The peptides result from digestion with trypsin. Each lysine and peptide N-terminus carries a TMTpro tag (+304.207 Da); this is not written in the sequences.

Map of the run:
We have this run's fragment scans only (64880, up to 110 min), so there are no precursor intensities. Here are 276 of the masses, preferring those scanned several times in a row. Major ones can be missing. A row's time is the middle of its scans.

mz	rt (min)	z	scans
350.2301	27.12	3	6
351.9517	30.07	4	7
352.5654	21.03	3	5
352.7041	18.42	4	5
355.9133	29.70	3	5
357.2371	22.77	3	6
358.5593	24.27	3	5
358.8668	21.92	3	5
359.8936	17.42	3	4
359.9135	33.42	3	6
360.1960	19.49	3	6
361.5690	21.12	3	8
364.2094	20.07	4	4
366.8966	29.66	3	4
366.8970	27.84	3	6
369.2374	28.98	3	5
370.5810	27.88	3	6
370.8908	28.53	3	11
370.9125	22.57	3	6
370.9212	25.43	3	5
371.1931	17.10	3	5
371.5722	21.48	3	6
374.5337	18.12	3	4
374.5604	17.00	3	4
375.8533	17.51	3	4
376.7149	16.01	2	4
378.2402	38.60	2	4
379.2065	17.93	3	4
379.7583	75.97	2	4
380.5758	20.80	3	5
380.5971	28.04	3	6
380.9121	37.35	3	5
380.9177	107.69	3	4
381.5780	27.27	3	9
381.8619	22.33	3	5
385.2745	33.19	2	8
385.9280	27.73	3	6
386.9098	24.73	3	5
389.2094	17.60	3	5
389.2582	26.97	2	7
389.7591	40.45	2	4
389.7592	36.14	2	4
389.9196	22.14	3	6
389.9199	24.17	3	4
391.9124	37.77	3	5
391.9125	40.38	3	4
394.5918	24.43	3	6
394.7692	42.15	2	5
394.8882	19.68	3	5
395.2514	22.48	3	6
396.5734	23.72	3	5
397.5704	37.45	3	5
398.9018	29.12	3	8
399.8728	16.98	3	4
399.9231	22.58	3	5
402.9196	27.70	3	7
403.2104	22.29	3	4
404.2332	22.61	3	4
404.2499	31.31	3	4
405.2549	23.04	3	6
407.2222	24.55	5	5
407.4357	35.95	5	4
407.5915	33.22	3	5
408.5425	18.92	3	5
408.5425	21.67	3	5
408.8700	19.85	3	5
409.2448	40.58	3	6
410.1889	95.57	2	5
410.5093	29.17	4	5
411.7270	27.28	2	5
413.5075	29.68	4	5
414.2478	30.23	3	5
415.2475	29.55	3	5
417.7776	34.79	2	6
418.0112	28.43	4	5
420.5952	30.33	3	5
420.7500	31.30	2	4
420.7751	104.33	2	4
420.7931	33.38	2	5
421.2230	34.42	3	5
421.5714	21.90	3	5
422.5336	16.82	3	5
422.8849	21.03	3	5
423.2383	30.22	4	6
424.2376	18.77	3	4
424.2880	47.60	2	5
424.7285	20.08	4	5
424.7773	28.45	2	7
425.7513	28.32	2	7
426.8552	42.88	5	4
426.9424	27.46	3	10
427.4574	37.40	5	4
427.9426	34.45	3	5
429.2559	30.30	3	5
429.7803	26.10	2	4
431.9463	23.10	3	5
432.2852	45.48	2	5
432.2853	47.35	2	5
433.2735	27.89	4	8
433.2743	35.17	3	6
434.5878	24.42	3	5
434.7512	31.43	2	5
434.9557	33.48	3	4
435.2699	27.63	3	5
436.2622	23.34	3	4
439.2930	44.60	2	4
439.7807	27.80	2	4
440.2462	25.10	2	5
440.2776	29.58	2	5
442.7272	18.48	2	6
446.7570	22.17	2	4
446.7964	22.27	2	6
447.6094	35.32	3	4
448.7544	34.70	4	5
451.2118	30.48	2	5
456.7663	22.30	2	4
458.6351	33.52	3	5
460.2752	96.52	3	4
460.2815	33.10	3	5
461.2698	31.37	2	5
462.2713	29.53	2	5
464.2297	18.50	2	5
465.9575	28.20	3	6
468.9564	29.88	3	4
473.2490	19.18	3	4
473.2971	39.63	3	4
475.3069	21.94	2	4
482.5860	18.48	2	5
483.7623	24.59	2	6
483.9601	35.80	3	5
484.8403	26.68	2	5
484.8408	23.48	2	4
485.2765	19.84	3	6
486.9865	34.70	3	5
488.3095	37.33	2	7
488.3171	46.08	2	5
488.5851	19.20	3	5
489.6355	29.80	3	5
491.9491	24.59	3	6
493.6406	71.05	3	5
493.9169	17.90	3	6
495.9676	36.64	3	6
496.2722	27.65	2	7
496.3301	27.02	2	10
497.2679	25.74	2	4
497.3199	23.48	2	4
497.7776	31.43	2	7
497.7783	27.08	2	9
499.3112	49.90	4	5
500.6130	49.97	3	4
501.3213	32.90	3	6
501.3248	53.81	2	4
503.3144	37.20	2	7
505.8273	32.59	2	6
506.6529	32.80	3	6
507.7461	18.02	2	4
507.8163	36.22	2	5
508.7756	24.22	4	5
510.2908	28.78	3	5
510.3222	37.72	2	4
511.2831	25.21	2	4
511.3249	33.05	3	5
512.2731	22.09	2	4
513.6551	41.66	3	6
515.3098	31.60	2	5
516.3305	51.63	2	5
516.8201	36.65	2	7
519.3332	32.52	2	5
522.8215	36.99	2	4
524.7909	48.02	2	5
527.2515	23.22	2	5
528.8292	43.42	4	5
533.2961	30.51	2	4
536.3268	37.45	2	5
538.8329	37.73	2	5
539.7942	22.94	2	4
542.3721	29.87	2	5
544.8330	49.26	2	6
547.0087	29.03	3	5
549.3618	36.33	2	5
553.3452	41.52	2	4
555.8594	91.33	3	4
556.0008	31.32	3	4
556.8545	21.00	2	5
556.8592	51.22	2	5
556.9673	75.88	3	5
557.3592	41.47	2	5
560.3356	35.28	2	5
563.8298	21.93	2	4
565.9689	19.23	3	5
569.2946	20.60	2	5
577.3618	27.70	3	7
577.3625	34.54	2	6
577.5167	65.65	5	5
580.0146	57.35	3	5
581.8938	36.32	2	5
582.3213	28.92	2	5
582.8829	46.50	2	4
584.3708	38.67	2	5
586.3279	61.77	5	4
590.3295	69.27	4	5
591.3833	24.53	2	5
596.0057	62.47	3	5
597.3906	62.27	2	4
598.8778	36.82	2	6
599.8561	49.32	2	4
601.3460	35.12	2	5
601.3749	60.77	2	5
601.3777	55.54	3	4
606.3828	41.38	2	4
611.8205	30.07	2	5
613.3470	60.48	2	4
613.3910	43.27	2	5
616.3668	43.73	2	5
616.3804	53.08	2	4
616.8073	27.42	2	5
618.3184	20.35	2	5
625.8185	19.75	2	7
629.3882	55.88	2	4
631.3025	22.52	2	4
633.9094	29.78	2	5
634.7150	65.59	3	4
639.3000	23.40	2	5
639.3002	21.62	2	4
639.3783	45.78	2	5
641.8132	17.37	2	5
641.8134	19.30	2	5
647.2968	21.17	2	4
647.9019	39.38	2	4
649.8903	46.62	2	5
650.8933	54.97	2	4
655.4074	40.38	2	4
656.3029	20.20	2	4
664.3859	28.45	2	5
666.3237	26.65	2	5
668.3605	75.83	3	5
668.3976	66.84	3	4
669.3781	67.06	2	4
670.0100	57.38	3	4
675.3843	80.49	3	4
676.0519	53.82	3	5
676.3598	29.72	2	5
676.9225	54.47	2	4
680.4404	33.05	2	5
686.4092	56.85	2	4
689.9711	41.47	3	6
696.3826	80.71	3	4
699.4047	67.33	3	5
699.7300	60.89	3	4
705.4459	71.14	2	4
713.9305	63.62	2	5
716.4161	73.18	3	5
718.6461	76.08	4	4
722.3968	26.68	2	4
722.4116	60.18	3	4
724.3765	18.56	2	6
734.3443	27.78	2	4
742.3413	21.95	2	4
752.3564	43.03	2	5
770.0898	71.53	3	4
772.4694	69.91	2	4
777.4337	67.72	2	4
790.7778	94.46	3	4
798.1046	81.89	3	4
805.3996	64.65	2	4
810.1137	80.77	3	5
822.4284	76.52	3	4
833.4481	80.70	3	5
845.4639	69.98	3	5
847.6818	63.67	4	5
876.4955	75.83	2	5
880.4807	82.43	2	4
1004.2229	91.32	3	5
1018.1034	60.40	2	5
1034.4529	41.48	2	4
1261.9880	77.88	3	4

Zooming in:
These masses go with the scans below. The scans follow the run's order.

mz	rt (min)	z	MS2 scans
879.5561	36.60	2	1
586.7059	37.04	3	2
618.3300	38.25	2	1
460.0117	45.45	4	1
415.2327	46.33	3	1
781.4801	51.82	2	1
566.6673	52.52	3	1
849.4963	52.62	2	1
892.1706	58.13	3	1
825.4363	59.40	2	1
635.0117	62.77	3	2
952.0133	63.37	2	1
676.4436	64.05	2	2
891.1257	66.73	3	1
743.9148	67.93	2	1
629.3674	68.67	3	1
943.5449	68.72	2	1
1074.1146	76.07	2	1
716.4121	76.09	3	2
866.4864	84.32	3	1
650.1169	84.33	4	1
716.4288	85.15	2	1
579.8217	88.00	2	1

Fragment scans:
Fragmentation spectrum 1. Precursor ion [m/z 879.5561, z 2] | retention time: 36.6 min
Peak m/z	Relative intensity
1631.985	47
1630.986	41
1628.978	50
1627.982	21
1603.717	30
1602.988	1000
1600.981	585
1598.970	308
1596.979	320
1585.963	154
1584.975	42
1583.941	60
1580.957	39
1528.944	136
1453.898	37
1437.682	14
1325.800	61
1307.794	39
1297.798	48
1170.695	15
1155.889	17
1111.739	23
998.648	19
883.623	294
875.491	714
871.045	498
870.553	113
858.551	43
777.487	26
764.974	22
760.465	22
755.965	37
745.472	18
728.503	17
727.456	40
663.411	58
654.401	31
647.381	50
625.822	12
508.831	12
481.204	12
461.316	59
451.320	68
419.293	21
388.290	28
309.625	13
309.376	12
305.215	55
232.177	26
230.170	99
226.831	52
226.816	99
Proposed sequence: RGEIDKK, probability 95%
Fragment assignments:
875.491: b5
871.045: precursor-NH3²⁺
883.623: y2
870.553: precursor-H2O²⁺
451.320: y1
461.316: b1
305.215: tag ion
647.381: b3
1297.798: y6
1307.794: b6
654.401: b6²⁺
1111.739: y4
760.465: b4
998.648: y3

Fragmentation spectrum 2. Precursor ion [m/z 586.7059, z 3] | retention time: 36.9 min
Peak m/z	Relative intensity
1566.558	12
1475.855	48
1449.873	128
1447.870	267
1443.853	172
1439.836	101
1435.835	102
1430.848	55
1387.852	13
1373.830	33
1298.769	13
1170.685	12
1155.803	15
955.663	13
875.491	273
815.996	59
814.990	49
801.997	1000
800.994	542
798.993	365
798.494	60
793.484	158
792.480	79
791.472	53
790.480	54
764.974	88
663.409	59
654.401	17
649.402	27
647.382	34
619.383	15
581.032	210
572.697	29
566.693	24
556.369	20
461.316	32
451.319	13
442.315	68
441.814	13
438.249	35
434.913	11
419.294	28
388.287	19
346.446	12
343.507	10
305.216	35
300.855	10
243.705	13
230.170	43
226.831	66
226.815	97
Same neutral mass as scan 1, at another charge and at about the same time. Recurring here: scan 1's b1, b3, b5, b6²⁺ and y1.
Proposed sequence: RGEIDKK, probability 90%
Fragment assignments:
875.491: b5
581.032: precursor-NH3³⁺
442.315: y2²⁺
305.216: tag ion
438.249: b5²⁺
647.382: b3
461.316: b1
649.402: y6²⁺
556.369: y4²⁺
654.401: b6²⁺
619.383: a3
451.319: y1

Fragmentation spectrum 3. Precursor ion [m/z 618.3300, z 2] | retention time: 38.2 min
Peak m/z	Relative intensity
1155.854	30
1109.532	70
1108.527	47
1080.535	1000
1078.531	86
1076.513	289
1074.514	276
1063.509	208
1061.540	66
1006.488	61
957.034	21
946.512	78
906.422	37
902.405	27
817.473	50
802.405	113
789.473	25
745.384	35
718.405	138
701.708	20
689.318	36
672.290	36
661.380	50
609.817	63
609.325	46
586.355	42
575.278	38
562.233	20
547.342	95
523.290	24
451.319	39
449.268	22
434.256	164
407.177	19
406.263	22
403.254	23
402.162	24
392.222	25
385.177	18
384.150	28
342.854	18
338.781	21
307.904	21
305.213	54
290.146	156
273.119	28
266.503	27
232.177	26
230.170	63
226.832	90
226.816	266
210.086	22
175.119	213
Proposed sequence: EINGVEDR, probability 99%
Fragment assignments:
175.119: y1
434.256: b1
290.146: y2
718.405: b4
802.405: y7
547.342: b2
946.512: b6
1061.540: b7
609.817: precursor-NH3²⁺
305.213: tag ion
661.380: b3
817.473: b5
609.325: precursor-H2O²⁺
575.278: y5
689.318: y6
672.290: y6-NH3
273.119: y2-NH3
789.473: a5
402.162: y3-NH3
406.263: a1

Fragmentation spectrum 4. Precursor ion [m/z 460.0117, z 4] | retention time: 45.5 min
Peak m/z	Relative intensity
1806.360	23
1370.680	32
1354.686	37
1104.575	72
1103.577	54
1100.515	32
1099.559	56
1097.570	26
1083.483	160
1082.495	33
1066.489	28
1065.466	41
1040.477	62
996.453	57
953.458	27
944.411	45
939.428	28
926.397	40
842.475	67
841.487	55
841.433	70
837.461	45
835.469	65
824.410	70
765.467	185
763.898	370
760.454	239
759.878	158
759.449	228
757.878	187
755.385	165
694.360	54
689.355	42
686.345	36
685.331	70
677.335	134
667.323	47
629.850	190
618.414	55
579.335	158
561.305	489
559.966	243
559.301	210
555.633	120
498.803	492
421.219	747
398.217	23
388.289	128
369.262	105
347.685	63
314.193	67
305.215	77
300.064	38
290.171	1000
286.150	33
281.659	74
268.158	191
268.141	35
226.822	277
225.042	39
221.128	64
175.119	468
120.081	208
Proposed sequence: KSGDFDTFRR, probability 99%
Fragment assignments:
290.171: y4²⁺
421.219: y6²⁺
498.803: b4²⁺
175.119: y1
120.081: imm. F
629.850: b6²⁺
1083.483: y9-NH3
579.335: y4
677.335: y5-NH3
369.262: b1²⁺
305.215: tag ion
281.659: y4-NH3²⁺
824.410: y6-NH3
841.433: y6
314.193: y2-NH3
347.685: y5²⁺
996.453: y8-NH3
694.360: y5
1082.495: y9-H2O
1100.515: y9
939.428: y7-NH3

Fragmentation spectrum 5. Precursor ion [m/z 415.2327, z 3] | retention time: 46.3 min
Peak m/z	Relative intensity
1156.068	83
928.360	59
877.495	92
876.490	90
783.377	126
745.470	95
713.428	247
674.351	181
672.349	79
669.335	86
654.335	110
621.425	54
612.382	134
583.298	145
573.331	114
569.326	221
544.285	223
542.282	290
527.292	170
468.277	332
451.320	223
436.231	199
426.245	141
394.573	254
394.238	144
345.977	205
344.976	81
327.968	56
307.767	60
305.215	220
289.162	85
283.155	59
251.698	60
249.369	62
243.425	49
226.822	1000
Proposed sequence: REAFFGGR, probability 90%
Fragment assignments:
305.215: tag ion
436.231: y4
583.298: y5
783.377: y7
573.331: b2-NH3
654.335: y6
289.162: y3

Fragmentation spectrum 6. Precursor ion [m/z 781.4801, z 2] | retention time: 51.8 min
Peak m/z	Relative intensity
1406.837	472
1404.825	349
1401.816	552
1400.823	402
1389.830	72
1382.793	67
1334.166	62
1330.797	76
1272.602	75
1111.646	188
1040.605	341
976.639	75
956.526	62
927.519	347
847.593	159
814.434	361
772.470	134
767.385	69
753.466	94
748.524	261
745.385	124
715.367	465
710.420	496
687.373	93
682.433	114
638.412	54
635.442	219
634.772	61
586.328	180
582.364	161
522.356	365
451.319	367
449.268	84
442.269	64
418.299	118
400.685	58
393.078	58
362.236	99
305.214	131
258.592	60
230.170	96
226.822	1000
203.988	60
Proposed sequence: GSHEVLLAK, probability 99%
Fragment assignments:
715.367: b4
451.319: y1
522.356: y2
814.434: b5
927.519: b6
1040.605: b7
748.524: y4
635.442: y3
1111.646: b8
586.328: b3
847.593: y5
772.470: precursor-H2O²⁺
305.214: tag ion
362.236: b1
687.373: a4
449.268: b2
976.639: y6

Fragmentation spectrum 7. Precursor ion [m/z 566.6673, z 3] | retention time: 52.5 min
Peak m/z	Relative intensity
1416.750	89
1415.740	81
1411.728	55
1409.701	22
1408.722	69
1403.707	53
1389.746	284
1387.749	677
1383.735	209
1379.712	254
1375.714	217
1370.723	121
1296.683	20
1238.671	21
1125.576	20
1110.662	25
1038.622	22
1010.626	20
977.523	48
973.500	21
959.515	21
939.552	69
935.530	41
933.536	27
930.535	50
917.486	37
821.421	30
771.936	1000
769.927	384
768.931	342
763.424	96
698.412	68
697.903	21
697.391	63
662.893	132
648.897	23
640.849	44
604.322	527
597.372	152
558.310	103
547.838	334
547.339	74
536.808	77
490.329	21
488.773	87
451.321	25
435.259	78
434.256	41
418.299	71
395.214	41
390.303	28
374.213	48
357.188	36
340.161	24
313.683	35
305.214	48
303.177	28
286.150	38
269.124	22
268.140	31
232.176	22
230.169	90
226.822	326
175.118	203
Proposed sequence: LEKDVMAQR, probability 99%
Fragment assignments:
604.322: y5
547.838: b4²⁺
175.118: y1
597.372: b5²⁺
662.893: b6²⁺
547.339: b2
418.299: b1
698.412: b7²⁺
374.213: y3
305.214: tag ion
640.849: y8²⁺
286.150: y2-NH3
357.188: y3-NH3
303.177: y2
390.303: a1
490.329: b3²⁺

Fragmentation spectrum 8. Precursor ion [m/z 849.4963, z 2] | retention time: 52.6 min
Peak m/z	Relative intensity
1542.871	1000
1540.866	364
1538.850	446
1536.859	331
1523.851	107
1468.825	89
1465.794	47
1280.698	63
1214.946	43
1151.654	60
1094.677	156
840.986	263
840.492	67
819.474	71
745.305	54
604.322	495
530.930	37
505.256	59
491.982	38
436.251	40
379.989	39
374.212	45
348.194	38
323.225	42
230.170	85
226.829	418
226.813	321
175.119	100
Same neutral mass as scan 7, in a different charge state and at about the same time. Recurring here: that scan's y1, y3 and y5.
Proposed sequence: LEKDVMAQR, probability 99%
Fragment assignments:
604.322: y5
840.986: precursor-NH3²⁺
1094.677: b4
175.119: y1
840.492: precursor-H2O²⁺
1280.698: y8
1151.654: y7
505.256: y4
374.212: y3

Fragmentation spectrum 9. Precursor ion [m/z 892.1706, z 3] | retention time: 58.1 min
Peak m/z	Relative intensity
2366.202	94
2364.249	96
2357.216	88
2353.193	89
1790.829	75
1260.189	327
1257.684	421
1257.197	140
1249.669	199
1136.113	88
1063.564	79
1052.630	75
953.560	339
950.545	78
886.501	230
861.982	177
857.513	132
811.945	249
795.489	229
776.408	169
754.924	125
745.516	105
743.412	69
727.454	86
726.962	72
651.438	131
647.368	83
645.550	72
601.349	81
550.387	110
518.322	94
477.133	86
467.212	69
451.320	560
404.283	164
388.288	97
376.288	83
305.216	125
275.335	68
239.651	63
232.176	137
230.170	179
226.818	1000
Proposed sequence: VNEEWKNNVGTGSTVK, probability 99%
Fragment assignments:
451.320: y1
953.560: y7
811.945: b8²⁺
886.501: precursor-NH3³⁺
795.489: y5
776.408: b4
404.283: b1
651.438: y3
305.216: tag ion
754.924: b7²⁺
550.387: y2
518.322: b2
1136.113: y15²⁺
647.368: b3
376.288: a1
1052.630: y8

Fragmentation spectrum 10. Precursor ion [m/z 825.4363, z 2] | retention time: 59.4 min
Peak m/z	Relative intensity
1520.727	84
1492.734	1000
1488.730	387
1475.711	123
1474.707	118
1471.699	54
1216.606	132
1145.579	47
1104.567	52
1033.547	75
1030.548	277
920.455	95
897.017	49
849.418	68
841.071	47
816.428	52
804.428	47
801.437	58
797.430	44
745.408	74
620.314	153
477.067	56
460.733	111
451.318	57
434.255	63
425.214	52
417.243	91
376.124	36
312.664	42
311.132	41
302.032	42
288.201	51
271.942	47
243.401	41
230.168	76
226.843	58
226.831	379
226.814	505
Proposed sequence: EADTQAIAELER, probability 99%
Fragment assignments:
1030.548: y9
620.314: b3
1216.606: y11
920.455: b6
417.243: y3
1033.547: b7
849.418: b5
434.255: b1
801.437: y7
816.428: precursor-H2O²⁺
1104.567: b8
1145.579: y10

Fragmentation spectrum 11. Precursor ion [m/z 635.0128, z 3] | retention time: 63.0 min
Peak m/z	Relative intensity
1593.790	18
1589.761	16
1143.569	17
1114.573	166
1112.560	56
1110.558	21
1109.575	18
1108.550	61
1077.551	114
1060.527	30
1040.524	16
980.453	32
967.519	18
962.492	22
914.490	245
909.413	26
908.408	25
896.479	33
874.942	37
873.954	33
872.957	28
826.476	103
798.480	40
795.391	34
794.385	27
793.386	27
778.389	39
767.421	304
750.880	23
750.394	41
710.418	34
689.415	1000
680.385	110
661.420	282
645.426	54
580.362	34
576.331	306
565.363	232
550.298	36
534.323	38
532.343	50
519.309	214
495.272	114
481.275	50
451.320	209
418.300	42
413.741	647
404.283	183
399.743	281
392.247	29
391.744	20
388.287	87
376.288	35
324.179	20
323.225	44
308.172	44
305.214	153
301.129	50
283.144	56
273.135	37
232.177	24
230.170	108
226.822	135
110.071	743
Proposed sequence: VDGLHYFSDNK, probability 99%
Fragment assignments:
689.415: b4
110.071: imm. H
413.741: b5²⁺
576.331: b3
767.421: y4
661.420: a4
914.490: y5
565.363: y2
519.309: b2
451.320: y1
404.283: b1
305.214: tag ion
1077.551: y6
495.272: b6²⁺
680.385: y3
826.476: b5
301.129: int(HY)
308.172: int(GLH)
750.394: y4-NH3
798.480: a5
273.135: int(HY-CO)
376.288: a1
896.479: y5-H2O
1060.527: y6-NH3

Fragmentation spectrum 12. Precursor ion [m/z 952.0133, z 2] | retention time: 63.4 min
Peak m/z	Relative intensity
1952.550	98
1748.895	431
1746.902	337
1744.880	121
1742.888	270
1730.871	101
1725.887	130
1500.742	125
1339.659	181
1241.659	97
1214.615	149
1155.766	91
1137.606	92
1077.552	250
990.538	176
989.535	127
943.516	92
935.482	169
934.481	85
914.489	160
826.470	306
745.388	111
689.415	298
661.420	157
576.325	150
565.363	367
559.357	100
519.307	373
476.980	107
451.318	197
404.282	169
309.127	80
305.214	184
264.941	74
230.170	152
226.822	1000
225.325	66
The same neutral mass as scan 11, in a different charge state and at about the same time. Shared peaks include that scan's b2, b3, b4, b5, y1, y2, y5 and y6.
Proposed sequence: VDGLHYFSDNK, probability 99%
Fragment assignments:
519.307: b2
565.363: y2
826.470: b5
689.415: b4
1077.552: y6
451.318: y1
305.214: tag ion
404.282: b1
914.489: y5
661.420: a4
576.325: b3
1214.615: y7
989.535: b6

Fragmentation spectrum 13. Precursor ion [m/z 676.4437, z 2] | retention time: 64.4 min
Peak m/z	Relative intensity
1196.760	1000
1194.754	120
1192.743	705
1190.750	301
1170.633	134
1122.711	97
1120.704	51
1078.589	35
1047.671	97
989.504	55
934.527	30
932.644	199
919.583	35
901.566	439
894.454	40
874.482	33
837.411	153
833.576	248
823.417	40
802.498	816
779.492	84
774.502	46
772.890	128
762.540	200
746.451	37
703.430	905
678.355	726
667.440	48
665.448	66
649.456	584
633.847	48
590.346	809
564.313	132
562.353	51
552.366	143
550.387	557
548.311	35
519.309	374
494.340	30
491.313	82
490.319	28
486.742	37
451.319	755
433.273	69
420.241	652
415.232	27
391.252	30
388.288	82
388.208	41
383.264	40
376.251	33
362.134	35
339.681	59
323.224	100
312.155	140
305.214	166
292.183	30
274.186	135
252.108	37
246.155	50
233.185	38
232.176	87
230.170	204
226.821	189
Proposed sequence: DVAIVVK, probability 99%
Fragment assignments:
703.430: b4
802.498: b5
590.346: b3
451.319: y1
420.241: b1
649.456: y3
550.387: y2
901.566: b6
519.309: b2
833.576: y5
762.540: y4
932.644: y6
305.214: tag ion
491.313: a2
562.353: a3
667.440: precursor-H2O²⁺
774.502: a5
383.264: int(VAIV)

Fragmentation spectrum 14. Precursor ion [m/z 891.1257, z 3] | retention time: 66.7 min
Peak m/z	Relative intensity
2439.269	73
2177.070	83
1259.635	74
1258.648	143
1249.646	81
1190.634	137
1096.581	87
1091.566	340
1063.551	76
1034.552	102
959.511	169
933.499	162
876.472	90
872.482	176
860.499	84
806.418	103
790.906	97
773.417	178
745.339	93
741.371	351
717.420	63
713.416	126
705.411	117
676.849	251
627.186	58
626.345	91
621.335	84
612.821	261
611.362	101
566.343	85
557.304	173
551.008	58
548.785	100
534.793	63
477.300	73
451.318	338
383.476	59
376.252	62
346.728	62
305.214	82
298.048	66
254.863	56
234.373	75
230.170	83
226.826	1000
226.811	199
Proposed sequence: GYTFVSHQQEVGTGYFDK, probability 99%
Fragment assignments:
741.371: b10²⁺
1091.566: y7
451.318: y1
612.821: b8²⁺
676.849: b9²⁺
773.417: b4
872.482: b5
959.511: b6
933.499: y5
1190.634: y8
713.416: y3
1034.552: y6
548.785: b7²⁺
790.906: b11²⁺
626.345: b3
876.472: y4
1096.581: b7
566.343: y2
305.214: tag ion

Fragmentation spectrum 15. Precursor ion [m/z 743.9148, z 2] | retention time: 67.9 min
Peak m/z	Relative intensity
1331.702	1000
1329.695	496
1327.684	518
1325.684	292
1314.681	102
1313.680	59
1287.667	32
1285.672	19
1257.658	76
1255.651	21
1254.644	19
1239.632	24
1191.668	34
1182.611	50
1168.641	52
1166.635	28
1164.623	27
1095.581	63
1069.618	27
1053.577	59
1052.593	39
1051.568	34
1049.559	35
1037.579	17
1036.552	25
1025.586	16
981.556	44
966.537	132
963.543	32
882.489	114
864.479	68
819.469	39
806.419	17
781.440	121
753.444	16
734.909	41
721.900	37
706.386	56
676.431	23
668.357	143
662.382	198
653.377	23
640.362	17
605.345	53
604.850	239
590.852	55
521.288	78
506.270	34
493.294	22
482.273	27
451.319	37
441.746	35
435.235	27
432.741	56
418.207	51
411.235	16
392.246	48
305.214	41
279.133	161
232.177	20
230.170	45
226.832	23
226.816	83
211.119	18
Proposed sequence: SEFITVARPY, probability 99%
Fragment assignments:
604.850: b8²⁺
279.133: y2
668.357: b3
966.537: y8
781.440: b4
882.489: b5
521.288: b2
864.479: b5-H2O
1095.581: y9
706.386: y6
605.345: y5
418.207: y3-NH3
392.246: b1
981.556: b6
305.214: tag ion
734.909: precursor-H2O²⁺
1052.593: b7
819.469: y7
1191.668: b8-NH3
506.270: y4
963.543: b6-H2O
435.235: y3
653.377: b9²⁺
493.294: a2
640.362: a3
753.444: a4

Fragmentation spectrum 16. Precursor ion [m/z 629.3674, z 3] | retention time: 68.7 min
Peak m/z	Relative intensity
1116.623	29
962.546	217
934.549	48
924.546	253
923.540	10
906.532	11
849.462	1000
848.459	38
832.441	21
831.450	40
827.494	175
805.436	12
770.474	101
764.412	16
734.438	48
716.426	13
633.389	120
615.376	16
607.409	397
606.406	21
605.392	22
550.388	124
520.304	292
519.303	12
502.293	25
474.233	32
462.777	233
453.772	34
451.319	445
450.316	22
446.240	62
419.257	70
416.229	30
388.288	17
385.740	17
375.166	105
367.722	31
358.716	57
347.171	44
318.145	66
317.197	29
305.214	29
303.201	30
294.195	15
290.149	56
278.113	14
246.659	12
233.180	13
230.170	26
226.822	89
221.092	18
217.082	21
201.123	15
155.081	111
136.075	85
Proposed sequence: NTLTDIPGYGVK, probability 99%
Fragment assignments:
849.462: b5
451.319: y1
607.409: y3
520.304: b2
924.546: y6
462.777: y6²⁺
962.546: b6
827.494: y5
550.388: y2
633.389: b3
155.081: int(PG)
375.166: int(PGYG)
770.474: y4
136.075: imm. Y
419.257: b1
318.145: int(PGY)
934.549: a6
734.438: b4
831.450: b5-H2O
474.233: int(PGYGV)
305.214: tag ion
1116.623: b8
502.293: b2-H2O
605.392: a3
832.441: b5-NH3
217.082: int(TD)
221.092: int(GY)
385.740: y4²⁺
615.376: b3-H2O
278.113: int(GYG)
716.426: b4-H2O

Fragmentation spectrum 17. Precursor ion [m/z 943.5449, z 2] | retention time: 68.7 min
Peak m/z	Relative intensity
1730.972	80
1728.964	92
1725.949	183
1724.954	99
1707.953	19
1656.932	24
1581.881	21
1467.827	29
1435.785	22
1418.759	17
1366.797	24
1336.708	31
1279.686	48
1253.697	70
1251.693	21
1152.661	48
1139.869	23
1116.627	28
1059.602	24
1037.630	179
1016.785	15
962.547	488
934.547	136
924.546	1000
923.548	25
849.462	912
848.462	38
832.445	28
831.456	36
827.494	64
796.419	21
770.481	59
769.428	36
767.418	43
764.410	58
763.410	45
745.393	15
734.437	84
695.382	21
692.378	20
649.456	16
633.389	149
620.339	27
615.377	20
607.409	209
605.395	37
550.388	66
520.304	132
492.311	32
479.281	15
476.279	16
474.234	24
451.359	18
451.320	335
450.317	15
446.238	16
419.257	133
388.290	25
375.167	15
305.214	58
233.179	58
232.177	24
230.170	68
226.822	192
Same neutral mass as scan 16, at another charge and at about the same time. The peaks in common include that scan's b5, b6, b8, y1, y2, y3, y5 and y6.
Proposed sequence: NTLTDIPGYGVK, probability 99%
Fragment assignments:
924.546: y6
849.462: b5
962.547: b6
451.320: y1
607.409: y3
1037.630: y7
633.389: b3
934.547: precursor-H2O²⁺
419.257: b1
520.304: b2
734.437: b4
1253.697: y9
550.388: y2
827.494: y5
305.214: tag ion
1279.686: b9
1152.661: y8
605.395: a3
831.456: b5-H2O
492.311: a2
1336.708: b10
1467.827: y11
1116.627: b8
1059.602: b7
1366.797: y10
474.234: int(PGYGV)
1435.785: b11
1251.693: a9
615.377: b3-H2O
1418.759: b11-NH3
375.167: int(PGYG)

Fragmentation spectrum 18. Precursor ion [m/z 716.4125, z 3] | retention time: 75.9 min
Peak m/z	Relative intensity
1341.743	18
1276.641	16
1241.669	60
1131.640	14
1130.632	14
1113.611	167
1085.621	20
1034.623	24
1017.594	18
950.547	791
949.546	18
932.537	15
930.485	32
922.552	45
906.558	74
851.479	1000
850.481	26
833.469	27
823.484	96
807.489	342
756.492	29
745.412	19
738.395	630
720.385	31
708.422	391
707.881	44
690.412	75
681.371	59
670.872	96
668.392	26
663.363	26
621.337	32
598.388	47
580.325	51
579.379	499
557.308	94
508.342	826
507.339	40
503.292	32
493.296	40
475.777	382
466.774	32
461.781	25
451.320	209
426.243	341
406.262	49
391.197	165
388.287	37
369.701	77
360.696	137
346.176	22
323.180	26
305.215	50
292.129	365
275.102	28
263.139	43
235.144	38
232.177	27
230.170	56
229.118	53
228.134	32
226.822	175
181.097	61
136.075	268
Proposed sequence: TSSTGLVYQVVEAGK, probability 99%
Fragment assignments:
851.479: b6
508.342: y2
950.547: b7
738.395: b5
579.379: y3
708.422: y4
292.129: int(YQ)
807.489: y5
136.075: imm. Y
451.320: y1
1113.611: b8
391.197: int(VYQ)
823.484: a6
690.412: y4-H2O
906.558: y6
1241.669: b9
681.371: b4
229.118: int(VE)
580.325: b3
305.215: tag ion
406.262: b1
922.552: a7
263.139: int(VY)
493.296: b2
235.144: int(VY-CO)
228.134: int(QV)
720.385: b5-H2O
833.469: b6-H2O
663.363: b4-H2O
1034.623: y7
1085.621: a8
1017.594: y7-NH3
932.537: b7-H2O

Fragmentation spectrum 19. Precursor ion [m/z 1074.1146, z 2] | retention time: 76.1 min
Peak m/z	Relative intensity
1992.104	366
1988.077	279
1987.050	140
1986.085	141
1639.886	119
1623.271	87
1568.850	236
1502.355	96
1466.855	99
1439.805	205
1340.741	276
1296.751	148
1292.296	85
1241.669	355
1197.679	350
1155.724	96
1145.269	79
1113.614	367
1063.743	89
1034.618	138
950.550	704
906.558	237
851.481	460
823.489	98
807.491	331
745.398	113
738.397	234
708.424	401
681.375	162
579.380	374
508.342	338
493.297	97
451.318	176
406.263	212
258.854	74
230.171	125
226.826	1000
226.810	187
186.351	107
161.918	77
Same neutral mass as scan 18, at another charge and at about the same time. The peaks in common include scan 18's b9, y1, y2, y3, y4, y5, y6 and y7.
Proposed sequence: TSSTGLVYQVVEAGK, probability 99%
Fragment assignments:
950.550: b7
851.481: b6
708.424: y4
579.380: y3
1113.614: b8
1241.669: b9
1197.679: y8
508.342: y2
807.491: y5
1340.741: b10
906.558: y6
1568.850: b12
738.397: b5
406.263: b1
1439.805: b11
451.318: y1
681.375: b4
1296.751: y9
1034.618: y7
1639.886: b13
1466.855: y11
823.489: a6
493.297: b2

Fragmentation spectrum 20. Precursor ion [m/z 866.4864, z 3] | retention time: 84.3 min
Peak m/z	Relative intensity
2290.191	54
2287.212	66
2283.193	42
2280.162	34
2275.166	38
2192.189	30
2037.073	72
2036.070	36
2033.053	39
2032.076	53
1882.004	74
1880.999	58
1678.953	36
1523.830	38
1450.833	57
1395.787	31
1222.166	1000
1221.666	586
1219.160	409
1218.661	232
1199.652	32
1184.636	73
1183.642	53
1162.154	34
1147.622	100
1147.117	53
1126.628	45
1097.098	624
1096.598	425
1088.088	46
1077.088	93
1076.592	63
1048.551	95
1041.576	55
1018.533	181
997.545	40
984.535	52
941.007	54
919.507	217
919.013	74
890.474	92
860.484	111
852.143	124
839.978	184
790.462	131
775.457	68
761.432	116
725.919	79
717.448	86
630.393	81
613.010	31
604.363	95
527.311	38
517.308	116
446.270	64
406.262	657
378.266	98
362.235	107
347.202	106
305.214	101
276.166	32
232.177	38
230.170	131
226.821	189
Proposed sequence: TPTISDEVKQEMLAVATR, probability 99%
Fragment assignments:
406.262: b1
1097.098: y17²⁺ iso1
1096.598: y17²⁺
919.507: b6
839.978: y12²⁺
1018.533: y9
790.462: b9²⁺
517.308: y5
761.432: y7
860.484: precursor-H2O³⁺
347.202: y3
305.214: tag ion
1147.622: b8
378.266: a1
1048.551: b7
604.363: b3
1077.088: b14²⁺ iso1
890.474: y8
717.448: b4
630.393: y6
725.919: y10²⁺
919.013: b11²⁺
1882.004: y14 iso1
775.457: y11²⁺
446.270: y4
1076.592: b14²⁺
1880.999: y14
1450.833: y10
941.007: y14²⁺
984.535: b12²⁺
1088.088: y17-NH3²⁺
997.545: y15²⁺
1678.953: y12
276.166: y2
2192.189: y17

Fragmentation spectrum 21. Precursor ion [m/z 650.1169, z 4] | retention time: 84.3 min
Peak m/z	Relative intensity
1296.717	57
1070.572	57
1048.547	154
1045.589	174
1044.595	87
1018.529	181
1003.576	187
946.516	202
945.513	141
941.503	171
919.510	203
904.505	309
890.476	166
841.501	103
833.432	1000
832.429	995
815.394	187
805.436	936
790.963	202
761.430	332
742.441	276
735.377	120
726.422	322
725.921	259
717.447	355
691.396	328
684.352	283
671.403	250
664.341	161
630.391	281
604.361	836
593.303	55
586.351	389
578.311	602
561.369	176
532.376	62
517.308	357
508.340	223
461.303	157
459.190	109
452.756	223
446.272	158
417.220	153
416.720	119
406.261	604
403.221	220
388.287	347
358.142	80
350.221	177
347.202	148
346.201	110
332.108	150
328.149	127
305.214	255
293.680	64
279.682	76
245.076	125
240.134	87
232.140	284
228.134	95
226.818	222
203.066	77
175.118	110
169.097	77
Same neutral mass as scan 20, in a different charge state and at about the same time. Shared peaks include scan 20's y3, y4, y5, y6, y7, y8, y9 and y10²⁺.
Proposed sequence: TPTISDEVKQEMLAVATR, probability 99%
Fragment assignments:
604.361: b3
406.261: b1
586.351: b3-H2O
517.308: y5
717.447: b4
761.430: y7
726.422: y10²⁺ iso1
630.391: y6
725.921: y10²⁺
305.214: tag ion
919.510: b6
1018.529: y9
890.476: y8
446.272: y4
1048.547: b7
332.108: int(SDE)
347.202: y3
175.118: y1
Likely interfering peptide: SGEINVVIPAAVFDGR, 3+, precursor 650.03. Ions: y2 232.140, b3 578.311, y5 593.303, y6 664.341, b4 691.396, y7 735.377, b5 805.436, y8 832.429, b6 904.505, y9 945.513, b7 1003.576

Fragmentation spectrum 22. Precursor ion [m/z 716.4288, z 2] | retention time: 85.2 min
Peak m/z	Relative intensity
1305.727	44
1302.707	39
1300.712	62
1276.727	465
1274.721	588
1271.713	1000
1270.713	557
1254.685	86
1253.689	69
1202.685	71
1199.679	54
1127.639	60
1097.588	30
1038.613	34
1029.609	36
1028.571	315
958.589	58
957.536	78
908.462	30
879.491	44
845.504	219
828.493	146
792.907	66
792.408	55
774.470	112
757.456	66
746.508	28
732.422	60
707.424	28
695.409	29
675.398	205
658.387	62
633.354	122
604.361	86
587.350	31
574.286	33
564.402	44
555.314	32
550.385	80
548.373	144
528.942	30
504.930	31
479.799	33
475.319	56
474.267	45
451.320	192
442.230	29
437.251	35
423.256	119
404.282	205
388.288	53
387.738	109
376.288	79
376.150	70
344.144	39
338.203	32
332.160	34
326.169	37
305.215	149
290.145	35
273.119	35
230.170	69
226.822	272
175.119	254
Proposed sequence: VAEAVALALDR, probability 99%
Fragment assignments:
1028.571: y10
175.119: y1
845.504: b6
404.282: b1
675.398: b4
305.215: tag ion
828.493: y8
774.470: b5
604.361: b3
376.288: a1
957.536: y9
757.456: y7
658.387: y6
958.589: b7
475.319: b2
474.267: y4
290.145: y2
273.119: y2-NH3
587.350: y5
707.424: precursor-H2O²⁺

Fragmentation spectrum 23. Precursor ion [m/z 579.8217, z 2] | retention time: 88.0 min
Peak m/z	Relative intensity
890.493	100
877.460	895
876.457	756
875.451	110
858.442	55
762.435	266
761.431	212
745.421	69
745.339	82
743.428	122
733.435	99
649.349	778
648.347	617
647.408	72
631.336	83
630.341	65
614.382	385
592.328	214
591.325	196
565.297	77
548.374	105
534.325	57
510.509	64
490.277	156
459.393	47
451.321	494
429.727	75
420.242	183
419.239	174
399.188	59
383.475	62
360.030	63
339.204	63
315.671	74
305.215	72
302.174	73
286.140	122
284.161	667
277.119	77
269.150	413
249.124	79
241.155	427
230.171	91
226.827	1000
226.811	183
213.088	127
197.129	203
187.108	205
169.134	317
Proposed sequence: no peptide assigned

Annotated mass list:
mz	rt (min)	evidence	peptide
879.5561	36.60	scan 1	RGEIDKK
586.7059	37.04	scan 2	RGEIDKK
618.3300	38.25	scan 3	EINGVEDR
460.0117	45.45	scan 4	KSGDFDTFRR
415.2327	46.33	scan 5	REAFFGGR
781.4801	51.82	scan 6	GSHEVLLAK
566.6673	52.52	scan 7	LEKDVMAQR
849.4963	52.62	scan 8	LEKDVMAQR
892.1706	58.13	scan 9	VNEEWKNNVGTGSTVK
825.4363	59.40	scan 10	EADTQAIAELER
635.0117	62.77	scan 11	VDGLHYFSDNK
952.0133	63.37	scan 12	VDGLHYFSDNK
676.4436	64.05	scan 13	DVAIVVK
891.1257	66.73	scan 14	GYTFVSHQQEVGTGYFDK
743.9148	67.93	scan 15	SEFITVARPY
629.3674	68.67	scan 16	NTLTDIPGYGVK
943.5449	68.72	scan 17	NTLTDIPGYGVK
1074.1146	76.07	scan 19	TSSTGLVYQVVEAGK
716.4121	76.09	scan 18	TSSTGLVYQVVEAGK
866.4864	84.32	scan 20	TPTISDEVKQEMLAVATR
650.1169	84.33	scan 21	TPTISDEVKQEMLAVATR
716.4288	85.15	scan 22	VAEAVALALDR
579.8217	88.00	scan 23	not assigned